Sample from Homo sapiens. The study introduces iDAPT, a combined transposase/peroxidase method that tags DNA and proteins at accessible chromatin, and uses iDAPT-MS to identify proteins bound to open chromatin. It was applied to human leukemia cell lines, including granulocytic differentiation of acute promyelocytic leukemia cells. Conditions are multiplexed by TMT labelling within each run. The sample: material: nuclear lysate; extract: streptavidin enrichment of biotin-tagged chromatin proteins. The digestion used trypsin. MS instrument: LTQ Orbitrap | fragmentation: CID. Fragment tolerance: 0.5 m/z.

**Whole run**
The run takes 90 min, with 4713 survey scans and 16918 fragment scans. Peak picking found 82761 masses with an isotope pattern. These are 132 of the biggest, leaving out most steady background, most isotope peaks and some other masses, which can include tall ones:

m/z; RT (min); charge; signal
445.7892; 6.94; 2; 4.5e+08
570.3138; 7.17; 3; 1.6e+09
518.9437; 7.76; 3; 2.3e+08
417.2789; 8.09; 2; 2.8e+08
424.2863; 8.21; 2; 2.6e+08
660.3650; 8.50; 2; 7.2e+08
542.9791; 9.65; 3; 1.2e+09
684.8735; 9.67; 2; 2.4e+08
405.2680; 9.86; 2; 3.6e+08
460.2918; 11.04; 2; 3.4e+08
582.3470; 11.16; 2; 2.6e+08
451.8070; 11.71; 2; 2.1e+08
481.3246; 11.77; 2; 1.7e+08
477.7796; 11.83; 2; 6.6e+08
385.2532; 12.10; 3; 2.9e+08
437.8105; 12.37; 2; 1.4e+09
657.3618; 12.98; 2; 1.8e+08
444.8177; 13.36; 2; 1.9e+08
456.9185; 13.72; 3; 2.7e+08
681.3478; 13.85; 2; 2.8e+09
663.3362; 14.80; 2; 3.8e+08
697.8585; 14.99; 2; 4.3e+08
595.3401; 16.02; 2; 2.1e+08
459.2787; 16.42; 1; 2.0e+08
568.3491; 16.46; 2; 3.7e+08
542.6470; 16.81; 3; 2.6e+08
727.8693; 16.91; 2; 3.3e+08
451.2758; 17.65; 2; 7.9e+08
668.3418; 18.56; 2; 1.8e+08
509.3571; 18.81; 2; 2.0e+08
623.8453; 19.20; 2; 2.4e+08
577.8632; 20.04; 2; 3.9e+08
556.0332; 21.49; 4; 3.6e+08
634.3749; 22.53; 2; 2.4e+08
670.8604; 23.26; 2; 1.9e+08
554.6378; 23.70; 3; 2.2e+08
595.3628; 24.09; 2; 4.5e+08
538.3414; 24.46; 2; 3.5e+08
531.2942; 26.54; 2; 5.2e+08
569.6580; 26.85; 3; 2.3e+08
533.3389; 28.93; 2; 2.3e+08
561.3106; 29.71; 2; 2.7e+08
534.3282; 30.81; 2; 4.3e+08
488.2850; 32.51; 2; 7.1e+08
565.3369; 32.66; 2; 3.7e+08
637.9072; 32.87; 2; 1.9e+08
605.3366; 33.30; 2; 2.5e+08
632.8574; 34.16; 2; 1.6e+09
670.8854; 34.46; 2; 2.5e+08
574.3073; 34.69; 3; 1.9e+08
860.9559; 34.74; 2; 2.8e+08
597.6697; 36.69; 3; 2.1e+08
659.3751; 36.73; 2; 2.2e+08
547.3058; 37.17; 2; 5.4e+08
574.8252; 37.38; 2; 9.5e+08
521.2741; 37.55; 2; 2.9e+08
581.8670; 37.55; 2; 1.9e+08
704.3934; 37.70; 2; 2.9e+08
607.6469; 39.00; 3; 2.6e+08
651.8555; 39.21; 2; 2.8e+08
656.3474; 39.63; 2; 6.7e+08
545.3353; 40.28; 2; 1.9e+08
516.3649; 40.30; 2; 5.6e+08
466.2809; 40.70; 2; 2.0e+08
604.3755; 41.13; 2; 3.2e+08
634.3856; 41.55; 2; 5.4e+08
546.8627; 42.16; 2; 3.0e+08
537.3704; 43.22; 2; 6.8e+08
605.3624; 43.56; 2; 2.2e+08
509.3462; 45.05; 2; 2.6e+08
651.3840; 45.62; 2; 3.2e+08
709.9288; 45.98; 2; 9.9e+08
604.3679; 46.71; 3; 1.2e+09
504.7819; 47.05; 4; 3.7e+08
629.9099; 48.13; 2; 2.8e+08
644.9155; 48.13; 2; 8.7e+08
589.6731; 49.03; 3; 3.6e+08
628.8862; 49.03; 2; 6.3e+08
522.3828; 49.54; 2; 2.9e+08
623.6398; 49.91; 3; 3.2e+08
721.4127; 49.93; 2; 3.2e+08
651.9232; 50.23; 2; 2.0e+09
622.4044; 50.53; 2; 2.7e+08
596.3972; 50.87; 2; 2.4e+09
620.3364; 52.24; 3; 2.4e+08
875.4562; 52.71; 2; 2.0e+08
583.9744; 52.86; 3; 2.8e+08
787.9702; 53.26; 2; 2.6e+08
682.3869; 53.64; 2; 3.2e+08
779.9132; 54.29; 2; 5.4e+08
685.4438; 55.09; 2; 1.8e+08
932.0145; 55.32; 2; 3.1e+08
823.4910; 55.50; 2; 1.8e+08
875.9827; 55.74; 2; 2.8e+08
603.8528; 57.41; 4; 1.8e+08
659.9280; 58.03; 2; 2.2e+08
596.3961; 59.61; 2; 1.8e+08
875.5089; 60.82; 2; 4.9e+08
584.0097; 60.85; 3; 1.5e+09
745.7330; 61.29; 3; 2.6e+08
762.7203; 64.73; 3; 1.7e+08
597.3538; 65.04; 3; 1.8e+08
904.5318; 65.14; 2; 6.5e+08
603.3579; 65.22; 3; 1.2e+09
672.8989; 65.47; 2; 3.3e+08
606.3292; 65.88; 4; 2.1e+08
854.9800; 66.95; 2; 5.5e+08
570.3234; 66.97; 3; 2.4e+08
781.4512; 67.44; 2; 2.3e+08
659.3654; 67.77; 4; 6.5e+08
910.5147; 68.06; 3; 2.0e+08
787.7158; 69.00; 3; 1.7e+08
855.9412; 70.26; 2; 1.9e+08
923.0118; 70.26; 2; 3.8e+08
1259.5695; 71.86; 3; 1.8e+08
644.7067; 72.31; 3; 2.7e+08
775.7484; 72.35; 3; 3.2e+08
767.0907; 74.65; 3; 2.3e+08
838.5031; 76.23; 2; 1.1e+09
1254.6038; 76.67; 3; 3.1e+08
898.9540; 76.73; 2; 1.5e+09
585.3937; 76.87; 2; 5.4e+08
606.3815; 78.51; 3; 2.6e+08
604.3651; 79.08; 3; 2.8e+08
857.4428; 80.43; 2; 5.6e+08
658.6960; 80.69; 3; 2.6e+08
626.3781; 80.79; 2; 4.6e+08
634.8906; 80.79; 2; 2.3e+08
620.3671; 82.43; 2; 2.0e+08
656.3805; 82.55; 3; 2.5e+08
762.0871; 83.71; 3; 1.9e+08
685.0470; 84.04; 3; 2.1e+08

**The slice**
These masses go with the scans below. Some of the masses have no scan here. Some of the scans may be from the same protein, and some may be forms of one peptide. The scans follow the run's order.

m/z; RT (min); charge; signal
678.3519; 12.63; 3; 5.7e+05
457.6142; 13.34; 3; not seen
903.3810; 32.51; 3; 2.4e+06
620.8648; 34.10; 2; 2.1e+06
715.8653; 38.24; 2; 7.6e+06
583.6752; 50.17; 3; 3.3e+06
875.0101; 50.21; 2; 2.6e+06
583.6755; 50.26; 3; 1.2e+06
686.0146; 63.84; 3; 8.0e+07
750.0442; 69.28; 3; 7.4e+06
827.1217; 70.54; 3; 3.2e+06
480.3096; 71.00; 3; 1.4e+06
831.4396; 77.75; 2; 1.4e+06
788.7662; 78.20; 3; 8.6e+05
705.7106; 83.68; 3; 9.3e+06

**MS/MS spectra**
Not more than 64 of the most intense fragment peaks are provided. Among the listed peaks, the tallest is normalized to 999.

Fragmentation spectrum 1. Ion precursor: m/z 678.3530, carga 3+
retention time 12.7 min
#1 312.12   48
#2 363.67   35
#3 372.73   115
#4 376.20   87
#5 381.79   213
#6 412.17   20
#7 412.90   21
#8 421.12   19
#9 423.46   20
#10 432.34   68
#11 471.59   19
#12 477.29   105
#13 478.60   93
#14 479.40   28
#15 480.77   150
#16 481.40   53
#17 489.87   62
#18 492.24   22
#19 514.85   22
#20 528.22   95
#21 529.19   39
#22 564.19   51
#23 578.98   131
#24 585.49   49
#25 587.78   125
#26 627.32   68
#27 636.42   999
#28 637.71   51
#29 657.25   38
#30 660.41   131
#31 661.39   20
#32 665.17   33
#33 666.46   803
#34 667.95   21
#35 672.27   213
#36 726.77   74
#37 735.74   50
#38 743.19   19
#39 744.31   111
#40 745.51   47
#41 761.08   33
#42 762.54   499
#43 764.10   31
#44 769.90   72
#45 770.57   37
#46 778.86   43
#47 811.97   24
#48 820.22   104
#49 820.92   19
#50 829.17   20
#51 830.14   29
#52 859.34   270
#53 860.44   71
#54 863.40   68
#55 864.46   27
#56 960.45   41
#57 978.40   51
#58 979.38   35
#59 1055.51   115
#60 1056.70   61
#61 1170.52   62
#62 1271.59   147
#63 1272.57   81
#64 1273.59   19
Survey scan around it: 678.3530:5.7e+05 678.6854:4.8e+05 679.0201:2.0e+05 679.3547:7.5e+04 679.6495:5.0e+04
Peak annotations: 376.20 -> y1 | 477.29 -> y2 | 564.19 -> y3 | 762.54 -> y5 | 381.79 -> y5^2 | 863.40 -> y6 | 978.40 -> y7 | 489.87 -> y7^2 | 587.78 -> y9^2 | 657.25 -> b4 | 744.31 -> b5 | 859.34 -> b6 | 478.60 -> b7^2 | 1055.51 -> b8 | 528.22 -> b8^2 | 1170.52 -> b9 | 1271.59 -> b10 | 636.42 -> b10^2 | 778.86 -> b13^2 | 960.45 -> y7-H2O | 480.77 -> y7-H2O^2 | 578.98 -> y9-H2O^2 | 627.32 -> b10-H2O^2 | 769.90 -> b13-H2O^2 | 372.73 -> b5^2 or y5-H2O^2 | 672.27 -> precursor-H2O^3 | 860.44 -> b6 iso1 | 864.46 -> y6 iso1 | 979.38 -> y7 iso1 | 1056.70 -> b8 iso1 | 1272.57 -> b10 iso1
Candidate: [+229.1629]-DSPQSDPVDTPTSTK[+229.1629]
ID confidence: 99%

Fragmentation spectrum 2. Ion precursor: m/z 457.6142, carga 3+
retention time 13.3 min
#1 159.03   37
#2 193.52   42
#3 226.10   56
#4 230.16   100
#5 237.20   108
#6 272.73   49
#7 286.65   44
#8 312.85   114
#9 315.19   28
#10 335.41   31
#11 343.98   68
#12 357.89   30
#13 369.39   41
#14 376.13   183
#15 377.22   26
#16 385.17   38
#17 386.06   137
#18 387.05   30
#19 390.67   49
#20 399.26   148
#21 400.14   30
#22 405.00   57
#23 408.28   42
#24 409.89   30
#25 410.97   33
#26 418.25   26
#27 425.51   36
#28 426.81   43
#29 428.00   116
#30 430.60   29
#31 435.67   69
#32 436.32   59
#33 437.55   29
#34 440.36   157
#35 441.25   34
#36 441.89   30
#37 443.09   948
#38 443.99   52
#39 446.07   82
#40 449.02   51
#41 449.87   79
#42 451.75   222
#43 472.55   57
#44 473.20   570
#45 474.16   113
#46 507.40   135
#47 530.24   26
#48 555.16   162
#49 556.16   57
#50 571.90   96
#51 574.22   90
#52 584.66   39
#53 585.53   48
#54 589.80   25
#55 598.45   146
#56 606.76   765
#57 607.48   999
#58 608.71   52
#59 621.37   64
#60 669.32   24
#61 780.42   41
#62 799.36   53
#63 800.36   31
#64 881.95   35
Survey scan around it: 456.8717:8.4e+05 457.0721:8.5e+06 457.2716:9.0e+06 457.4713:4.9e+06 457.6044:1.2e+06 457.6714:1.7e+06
Peak annotations: 376.13 -> y1 | 473.20 -> y2 | 237.20 -> y2^2 | 574.22 -> y3 | 799.36 -> y5 | 386.06 -> b1 | 669.32 -> b3 | 399.26 -> b4^2 | 555.16 -> b2-NH3 | 451.75 -> precursor-H2O^3 | 159.03 -> immonium W | 377.22 -> y1 iso1 | 387.05 -> b1 iso1 | 474.16 -> y2 iso1 | 800.36 -> y5 iso1
Candidate: [+229.1629]-RWPQTPK[+229.1629]
ID confidence: 99%

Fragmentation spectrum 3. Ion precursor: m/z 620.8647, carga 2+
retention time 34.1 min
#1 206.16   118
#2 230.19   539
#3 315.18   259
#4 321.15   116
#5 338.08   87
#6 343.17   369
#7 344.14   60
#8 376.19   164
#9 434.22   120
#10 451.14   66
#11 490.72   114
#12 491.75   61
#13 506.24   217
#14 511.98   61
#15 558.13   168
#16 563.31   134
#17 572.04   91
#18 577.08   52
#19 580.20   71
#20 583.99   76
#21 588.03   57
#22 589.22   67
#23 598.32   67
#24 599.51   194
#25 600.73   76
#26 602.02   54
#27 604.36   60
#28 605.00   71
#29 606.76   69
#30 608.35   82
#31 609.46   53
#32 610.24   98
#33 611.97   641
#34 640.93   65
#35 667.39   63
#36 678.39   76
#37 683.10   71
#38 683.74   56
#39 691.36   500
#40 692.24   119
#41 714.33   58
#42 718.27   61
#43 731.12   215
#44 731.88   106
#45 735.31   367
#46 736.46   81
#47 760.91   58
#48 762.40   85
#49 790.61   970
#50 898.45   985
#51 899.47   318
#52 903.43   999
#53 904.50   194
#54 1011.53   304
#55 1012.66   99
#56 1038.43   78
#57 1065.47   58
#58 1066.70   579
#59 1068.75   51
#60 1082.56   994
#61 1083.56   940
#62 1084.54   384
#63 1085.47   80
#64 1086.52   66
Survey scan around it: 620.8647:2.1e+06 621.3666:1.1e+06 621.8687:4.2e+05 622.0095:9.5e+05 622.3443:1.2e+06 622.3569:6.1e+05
Peak annotations: 338.08 -> y2 | 451.14 -> y3 | 678.39 -> y5 | 735.31 -> y6 | 898.45 -> y7 | 343.17 -> b1 | 506.24 -> b2 | 563.31 -> b3 | 691.36 -> b4 | 903.43 -> b6 | 1066.70 -> b7 | 321.15 -> y2-NH3 | 434.22 -> y3-NH3 | 718.27 -> y6-NH3 | 315.18 -> a1 | 762.40 -> a5 | 611.97 -> precursor-H2O^2 | 692.24 -> b4 iso1 | 736.46 -> y6 iso1 | 899.47 -> y7 iso1 | 904.50 -> b6 iso1
Candidate: [+229.1629]-LYGQVLYR
ID confidence: 99%

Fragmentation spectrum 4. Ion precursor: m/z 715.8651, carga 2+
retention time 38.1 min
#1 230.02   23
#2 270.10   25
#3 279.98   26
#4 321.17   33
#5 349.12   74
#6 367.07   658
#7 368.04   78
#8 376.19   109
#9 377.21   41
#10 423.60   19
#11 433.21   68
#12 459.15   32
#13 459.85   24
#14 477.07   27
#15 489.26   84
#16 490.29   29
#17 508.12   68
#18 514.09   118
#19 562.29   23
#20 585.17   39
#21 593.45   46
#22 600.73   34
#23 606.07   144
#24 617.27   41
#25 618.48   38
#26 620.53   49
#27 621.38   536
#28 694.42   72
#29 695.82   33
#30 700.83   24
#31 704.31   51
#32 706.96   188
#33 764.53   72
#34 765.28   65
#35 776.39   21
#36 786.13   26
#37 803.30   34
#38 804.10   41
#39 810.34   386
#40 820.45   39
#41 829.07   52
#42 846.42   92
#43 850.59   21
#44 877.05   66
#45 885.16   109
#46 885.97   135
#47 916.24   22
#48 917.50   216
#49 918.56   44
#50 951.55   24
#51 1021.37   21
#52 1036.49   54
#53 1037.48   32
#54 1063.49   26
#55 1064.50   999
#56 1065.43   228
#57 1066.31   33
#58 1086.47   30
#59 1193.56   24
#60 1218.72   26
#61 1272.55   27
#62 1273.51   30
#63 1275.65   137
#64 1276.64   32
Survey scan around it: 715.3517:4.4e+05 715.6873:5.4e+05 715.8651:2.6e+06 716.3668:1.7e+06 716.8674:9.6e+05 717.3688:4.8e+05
Peak annotations: 270.10 -> y3 | 367.07 -> y4 | 514.09 -> y5 | 585.17 -> y6 | 810.34 -> y8 | 1086.47 -> y10 | 508.12 -> b2 | 621.38 -> b3 | 846.42 -> b5 | 917.50 -> b6 | 1064.50 -> b7 | 1218.72 -> b9 | 1275.65 -> b10 | 349.12 -> y4-H2O | 593.45 -> a3 | 1036.49 -> a7 | 706.96 -> precursor-H2O^2 | 368.04 -> y4 iso1 | 918.56 -> b6 iso1 | 1065.43 -> b7 iso1 | 1276.64 -> b10 iso1
Candidate: [+229.1629]-DYIPQAFPGGH
ID confidence: 99%

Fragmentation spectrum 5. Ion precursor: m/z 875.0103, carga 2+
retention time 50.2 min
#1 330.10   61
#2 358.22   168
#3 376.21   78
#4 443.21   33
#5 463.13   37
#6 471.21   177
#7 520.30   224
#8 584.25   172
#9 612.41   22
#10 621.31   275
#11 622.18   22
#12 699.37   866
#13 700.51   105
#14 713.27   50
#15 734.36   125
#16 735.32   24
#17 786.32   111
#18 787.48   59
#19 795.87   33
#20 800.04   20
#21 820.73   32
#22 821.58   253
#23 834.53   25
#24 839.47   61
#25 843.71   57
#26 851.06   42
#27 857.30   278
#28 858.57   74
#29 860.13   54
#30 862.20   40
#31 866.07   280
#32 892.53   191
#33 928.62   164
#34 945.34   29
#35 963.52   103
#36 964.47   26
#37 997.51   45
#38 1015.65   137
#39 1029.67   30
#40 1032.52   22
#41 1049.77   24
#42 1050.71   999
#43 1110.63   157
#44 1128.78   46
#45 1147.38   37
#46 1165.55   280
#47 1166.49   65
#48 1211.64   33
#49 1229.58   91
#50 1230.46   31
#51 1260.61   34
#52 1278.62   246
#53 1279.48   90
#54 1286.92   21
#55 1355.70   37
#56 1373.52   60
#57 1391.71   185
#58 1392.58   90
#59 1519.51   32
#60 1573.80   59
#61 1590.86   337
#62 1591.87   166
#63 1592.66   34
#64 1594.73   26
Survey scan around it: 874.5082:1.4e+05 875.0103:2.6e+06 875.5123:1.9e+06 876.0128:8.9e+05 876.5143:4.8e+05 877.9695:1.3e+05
Peak annotations: 376.21 -> y1 | 463.13 -> y2 | 520.30 -> y3 | 621.31 -> y4 | 734.36 -> y5 | 821.58 -> y6 | 892.53 -> y7 | 963.52 -> y8 | 1050.71 -> y9 | 1165.55 -> y10 | 1278.62 -> y11 | 1391.71 -> y12 | 471.21 -> b2 | 584.25 -> b3 | 699.37 -> b4 | 786.32 -> b5 | 857.30 -> b6 | 928.62 -> b7 | 1015.65 -> b8 | 1229.58 -> b10 | 1032.52 -> y9-H2O | 1260.61 -> y11-H2O | 839.47 -> b6-H2O | 997.51 -> b8-H2O | 1110.63 -> b9-H2O | 1211.64 -> b10-H2O | 1355.70 -> b12-H2O | 330.10 -> a1 | 443.21 -> a2 | 358.22 -> b1 or y1-H2O | 866.07 -> precursor-H2O^2 | 622.18 -> y4 iso1 | 700.51 -> b4 iso1 | 735.32 -> y5 iso1 | 787.48 -> b5 iso1 | 964.47 -> y8 iso1 | 1166.49 -> y10 iso1 | 1230.46 -> b10 iso1 | 1279.48 -> y11 iso1 | 1392.58 -> y12 iso1
Candidate: [+229.1629]-QILDSAASLTGSK[+229.1629]
ID confidence: 99%

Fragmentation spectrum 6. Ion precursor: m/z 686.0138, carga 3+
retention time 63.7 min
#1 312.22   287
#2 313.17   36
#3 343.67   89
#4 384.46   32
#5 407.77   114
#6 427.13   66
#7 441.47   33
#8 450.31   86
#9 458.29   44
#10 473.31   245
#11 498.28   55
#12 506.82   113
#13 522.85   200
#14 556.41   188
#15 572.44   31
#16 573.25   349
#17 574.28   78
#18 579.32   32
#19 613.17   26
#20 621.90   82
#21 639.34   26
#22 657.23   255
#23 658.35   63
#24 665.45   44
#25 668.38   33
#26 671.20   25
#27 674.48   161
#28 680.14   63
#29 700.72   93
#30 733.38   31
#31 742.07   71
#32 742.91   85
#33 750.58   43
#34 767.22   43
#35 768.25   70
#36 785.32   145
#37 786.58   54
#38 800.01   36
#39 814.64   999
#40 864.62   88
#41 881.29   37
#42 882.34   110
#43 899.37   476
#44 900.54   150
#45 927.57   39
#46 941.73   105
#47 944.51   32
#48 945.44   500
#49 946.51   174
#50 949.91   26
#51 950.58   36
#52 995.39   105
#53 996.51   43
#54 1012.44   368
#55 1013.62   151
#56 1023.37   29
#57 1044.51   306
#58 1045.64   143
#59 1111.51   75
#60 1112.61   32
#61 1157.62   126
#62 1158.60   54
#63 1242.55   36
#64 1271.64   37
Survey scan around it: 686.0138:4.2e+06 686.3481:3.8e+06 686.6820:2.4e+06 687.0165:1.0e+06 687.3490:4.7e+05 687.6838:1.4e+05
Peak annotations: 312.22 -> y2 | 427.13 -> y3 | 657.23 -> y5 | 785.32 -> y6 | 899.37 -> y7 | 450.31 -> y7^2 | 1012.44 -> y8 | 506.82 -> y8^2 | 1111.51 -> y9 | 556.41 -> y9^2 | 1242.55 -> y10 | 621.90 -> y10^2 | 800.01 -> y13^2 | 458.29 -> b2 | 573.25 -> b3 | 343.67 -> b4^2 | 407.77 -> b5^2 | 945.44 -> b6 | 473.31 -> b6^2 | 1044.51 -> b7 | 522.85 -> b7^2 | 1157.62 -> b8 | 579.32 -> b8^2 | 1271.64 -> b9 | 700.72 -> b10^2 | 941.73 -> b14^2 | 639.34 -> y5-H2O | 767.22 -> y6-H2O | 768.25 -> y6-NH3 | 882.34 -> y7-NH3 | 995.39 -> y8-NH3 | 733.38 -> y12-H2O^2 | 668.38 -> b4-H2O | 574.28 -> b3 iso1 | 900.54 -> y7 iso1 | 946.51 -> b6 iso1 | 996.51 -> y8-NH3 iso1 | 1013.62 -> y8 iso1 | 1045.64 -> b7 iso1 | 1112.61 -> y9 iso1 | 1158.60 -> b8 iso1
Candidate: [+229.1629]-IDDLQMVLNQTEDHR
ID confidence: 99%

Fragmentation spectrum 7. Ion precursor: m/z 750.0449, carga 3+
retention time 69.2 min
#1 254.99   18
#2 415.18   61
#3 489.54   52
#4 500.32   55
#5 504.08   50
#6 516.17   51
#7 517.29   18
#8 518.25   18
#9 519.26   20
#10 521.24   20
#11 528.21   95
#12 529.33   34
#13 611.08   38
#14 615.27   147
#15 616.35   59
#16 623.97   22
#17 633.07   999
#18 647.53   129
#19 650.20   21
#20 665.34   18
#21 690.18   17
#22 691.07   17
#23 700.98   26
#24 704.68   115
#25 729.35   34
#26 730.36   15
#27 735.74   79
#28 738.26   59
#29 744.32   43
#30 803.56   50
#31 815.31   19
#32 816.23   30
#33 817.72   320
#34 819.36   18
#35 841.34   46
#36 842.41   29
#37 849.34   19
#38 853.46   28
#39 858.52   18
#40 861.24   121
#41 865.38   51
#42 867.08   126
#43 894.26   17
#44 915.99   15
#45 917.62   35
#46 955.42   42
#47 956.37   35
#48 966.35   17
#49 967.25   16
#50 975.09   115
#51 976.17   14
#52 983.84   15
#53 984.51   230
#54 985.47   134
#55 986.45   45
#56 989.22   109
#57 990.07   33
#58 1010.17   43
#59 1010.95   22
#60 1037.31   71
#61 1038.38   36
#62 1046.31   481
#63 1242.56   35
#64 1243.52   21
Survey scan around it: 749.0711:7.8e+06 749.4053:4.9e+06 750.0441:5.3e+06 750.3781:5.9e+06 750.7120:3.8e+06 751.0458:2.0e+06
Peak annotations: 516.17 -> y4 | 615.27 -> y5 | 744.32 -> y6 | 841.34 -> y7 | 955.42 -> y8 | 633.07 -> y11^2 | 861.24 -> y15^2 | 917.62 -> y16^2 | 415.18 -> b2 | 528.21 -> b3 | 738.26 -> b5 | 984.51 -> b7 | 647.53 -> b10^2 | 704.68 -> b11^2 | 817.72 -> b13^2 | 867.08 -> b14^2 | 989.22 -> b16^2 | 1037.31 -> b17^2 | 500.32 -> a3 | 517.29 -> y4 iso1 | 529.33 -> b3 iso1 | 616.35 -> y5 iso1 | 842.41 -> y7 iso1 | 985.47 -> b7 iso1
Candidate: [+229.1629]-ANIPIMDTGENPEVPFPR and a sodium ion in place of a proton (+21.982 Da), position not fixed by the fragments
ID confidence: 90%

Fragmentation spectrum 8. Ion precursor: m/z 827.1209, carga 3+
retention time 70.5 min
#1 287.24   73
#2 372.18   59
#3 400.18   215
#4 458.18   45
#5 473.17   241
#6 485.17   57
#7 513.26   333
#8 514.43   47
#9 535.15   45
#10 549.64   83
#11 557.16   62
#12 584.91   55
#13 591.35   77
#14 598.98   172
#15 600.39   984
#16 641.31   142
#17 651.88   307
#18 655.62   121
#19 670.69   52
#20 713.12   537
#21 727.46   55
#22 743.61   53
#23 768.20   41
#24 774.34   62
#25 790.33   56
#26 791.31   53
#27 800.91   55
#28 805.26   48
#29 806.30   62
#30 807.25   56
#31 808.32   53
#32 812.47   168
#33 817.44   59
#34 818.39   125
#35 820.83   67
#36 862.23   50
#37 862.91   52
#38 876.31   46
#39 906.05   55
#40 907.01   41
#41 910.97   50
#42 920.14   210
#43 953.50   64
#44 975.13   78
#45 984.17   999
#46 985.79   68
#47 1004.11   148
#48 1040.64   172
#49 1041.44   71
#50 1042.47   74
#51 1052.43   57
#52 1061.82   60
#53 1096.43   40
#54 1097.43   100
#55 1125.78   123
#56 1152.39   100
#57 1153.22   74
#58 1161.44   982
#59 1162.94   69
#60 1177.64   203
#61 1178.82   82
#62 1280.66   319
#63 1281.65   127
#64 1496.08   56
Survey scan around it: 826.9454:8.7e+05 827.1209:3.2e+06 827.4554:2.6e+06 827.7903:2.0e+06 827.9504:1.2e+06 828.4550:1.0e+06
Peak annotations: no ion series assigned
Candidate: unidentified

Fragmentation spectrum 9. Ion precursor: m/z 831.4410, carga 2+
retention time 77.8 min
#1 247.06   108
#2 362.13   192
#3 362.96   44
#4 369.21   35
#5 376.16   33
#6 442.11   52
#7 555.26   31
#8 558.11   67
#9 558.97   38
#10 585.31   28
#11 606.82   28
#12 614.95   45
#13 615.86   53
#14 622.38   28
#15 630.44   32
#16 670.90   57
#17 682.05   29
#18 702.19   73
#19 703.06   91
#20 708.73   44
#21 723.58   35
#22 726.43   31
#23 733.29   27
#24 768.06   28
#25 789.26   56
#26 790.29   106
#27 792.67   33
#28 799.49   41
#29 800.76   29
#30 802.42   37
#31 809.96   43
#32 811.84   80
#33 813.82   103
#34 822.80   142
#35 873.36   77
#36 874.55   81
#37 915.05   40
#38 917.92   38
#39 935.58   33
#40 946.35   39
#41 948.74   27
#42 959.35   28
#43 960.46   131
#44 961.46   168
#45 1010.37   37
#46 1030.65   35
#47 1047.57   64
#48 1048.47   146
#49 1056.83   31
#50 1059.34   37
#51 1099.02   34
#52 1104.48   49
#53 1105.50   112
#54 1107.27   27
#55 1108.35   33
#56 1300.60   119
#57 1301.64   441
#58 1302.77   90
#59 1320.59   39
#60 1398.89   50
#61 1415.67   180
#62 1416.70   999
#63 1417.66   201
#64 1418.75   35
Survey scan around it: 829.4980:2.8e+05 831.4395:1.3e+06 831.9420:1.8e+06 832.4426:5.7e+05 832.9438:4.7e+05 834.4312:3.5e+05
Peak annotations: 247.06 -> y2 | 362.13 -> y3 | 558.11 -> y5 | 702.19 -> y7 | 789.26 -> y8 | 442.11 -> b2 | 555.26 -> b3 | 726.43 -> b5 | 873.36 -> b6 | 960.46 -> b7 | 1047.57 -> b8 | 1104.48 -> b9 | 1300.60 -> b11 | 1415.67 -> b12 | 362.96 -> y3 iso1
Candidate: [+229.1629]-IVLGNFSSGPVDPM
ID confidence: 99%

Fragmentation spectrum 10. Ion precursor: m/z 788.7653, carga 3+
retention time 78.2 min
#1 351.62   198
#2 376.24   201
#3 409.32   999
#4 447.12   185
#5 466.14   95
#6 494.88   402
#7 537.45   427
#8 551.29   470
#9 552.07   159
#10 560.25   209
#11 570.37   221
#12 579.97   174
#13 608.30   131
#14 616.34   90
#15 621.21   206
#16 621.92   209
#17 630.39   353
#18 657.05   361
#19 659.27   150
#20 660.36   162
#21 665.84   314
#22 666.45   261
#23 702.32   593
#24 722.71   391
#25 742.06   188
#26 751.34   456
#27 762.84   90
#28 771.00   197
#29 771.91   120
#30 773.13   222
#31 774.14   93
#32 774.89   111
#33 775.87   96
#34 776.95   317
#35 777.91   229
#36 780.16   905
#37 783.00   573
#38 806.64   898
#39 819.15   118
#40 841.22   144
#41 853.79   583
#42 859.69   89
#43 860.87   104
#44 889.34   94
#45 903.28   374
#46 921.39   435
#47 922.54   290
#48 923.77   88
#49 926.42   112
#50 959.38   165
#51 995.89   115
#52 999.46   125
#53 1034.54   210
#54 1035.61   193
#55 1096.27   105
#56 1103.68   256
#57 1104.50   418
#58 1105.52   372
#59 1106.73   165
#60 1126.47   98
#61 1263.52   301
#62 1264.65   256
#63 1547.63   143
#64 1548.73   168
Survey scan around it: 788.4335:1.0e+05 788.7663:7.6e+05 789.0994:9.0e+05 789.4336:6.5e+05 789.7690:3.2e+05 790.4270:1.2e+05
Peak annotations: 447.12 -> y4 | 560.25 -> y5 | 659.27 -> y6 | 806.64 -> y7 | 921.39 -> y8 | 1034.54 -> y9 | 1263.52 -> y12 | 1547.63 -> y15 | 774.89 -> y15^2 | 889.34 -> y17^2 | 702.32 -> b2 | 351.62 -> b2^2 | 409.32 -> b3^2 | 466.14 -> b4^2 | 494.88 -> b5^2 | 551.29 -> b6^2 | 579.97 -> b7^2 | 630.39 -> b8^2 | 665.84 -> b9^2 | 722.71 -> b10^2 | 780.16 -> b11^2 | 853.79 -> b12^2 | 903.28 -> b13^2 | 959.38 -> b14^2 | 657.05 -> b9-H2O^2 | 771.00 -> b11-H2O^2 | 783.00 -> precursor-H2O^3 | 922.54 -> y8 iso1 | 1264.65 -> y12 iso1 | 1548.73 -> y15 iso1
Candidate: [+229.1629]-K[+229.1629]DDNGIGTAIDFVLSNAR
ID confidence: 99%

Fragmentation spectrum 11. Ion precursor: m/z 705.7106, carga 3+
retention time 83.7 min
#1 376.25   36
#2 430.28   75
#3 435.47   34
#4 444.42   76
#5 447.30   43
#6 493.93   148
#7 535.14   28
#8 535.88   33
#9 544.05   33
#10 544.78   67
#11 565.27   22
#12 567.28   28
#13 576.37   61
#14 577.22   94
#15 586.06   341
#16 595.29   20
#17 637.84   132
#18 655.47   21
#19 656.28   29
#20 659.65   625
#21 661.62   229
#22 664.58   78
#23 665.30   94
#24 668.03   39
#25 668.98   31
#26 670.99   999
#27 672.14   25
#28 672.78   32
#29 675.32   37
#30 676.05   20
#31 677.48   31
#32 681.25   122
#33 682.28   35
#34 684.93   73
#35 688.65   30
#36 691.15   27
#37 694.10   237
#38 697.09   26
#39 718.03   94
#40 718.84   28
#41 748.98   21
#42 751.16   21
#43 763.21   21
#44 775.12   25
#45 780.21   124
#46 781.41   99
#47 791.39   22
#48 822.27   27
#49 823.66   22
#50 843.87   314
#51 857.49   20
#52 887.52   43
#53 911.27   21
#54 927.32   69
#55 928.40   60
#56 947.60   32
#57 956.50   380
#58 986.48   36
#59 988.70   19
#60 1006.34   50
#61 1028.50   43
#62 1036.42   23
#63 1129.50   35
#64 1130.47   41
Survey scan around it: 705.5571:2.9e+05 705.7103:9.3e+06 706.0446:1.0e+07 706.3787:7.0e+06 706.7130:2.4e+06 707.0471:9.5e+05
Peak annotations: 430.28 -> y4 | 567.28 -> y5 | 681.25 -> y6 | 780.21 -> y7 | 927.32 -> y8 | 1028.50 -> y9 | 1129.50 -> y10 | 565.27 -> y10^2 | 986.48 -> b6 | 493.93 -> b6^2 | 718.03 -> b10^2 | 843.87 -> b12^2 | 956.50 -> b14^2 | 586.06 -> b8-H2O^2 | 659.65 -> b9-H2O^2 | 682.28 -> y6 iso1
Candidate: [+229.1629]-IPNFWVTTFVNHPQVS
ID confidence: 99%

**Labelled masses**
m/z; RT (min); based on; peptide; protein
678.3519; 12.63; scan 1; [+229.1629]-DSPQSDPVDTPTSTK[+229.1629]; MKI67
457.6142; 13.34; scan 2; [+229.1629]-RWPQTPK[+229.1629]; MKI67
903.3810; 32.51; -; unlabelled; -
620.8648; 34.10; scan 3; [+229.1629]-LYGQVLYR; SRP72
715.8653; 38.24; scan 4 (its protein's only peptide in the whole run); [+229.1629]-DYIPQAFPGGH; LIG3 (rests on one peptide)
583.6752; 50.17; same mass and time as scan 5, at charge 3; [+229.1629]-QILDSAASLTGSK[+229.1629]; MKI67
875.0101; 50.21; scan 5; [+229.1629]-QILDSAASLTGSK[+229.1629]; MKI67
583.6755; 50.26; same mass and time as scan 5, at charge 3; [+229.1629]-QILDSAASLTGSK[+229.1629]; MKI67
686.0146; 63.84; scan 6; [+229.1629]-IDDLQMVLNQTEDHR; ATP6V0A1
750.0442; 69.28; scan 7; [+229.1629]-ANIPIMDTGENPEVPFPR with a sodium ion in place of a proton (+21.982 Da); the site is not settled; ATP6V0A1
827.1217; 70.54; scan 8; unlabelled; -
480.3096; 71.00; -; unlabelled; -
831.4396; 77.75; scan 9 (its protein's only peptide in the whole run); [+229.1629]-IVLGNFSSGPVDPM; SPG21 (rests on one peptide)
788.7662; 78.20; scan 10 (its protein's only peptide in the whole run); [+229.1629]-K[+229.1629]DDNGIGTAIDFVLSNAR; MIEF1 (rests on one peptide)
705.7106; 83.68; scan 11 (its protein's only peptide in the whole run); [+229.1629]-IPNFWVTTFVNHPQVS; SET (rests on one peptide)

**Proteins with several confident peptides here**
- Scans 1, 2 and 5: 3 peptides of Proliferation marker protein Ki-67 (MKI67, P46013). These scans cover residues 1252-1266, 1682-1694 and 2301-2307 of its 3256 residues.
- Scans 6 and 7: 2 peptides of V-type proton ATPase 116 kDa subunit a 1 (ATP6V0A1, Q93050). These scans cover residues 75-92 and 265-279 of its 837 residues.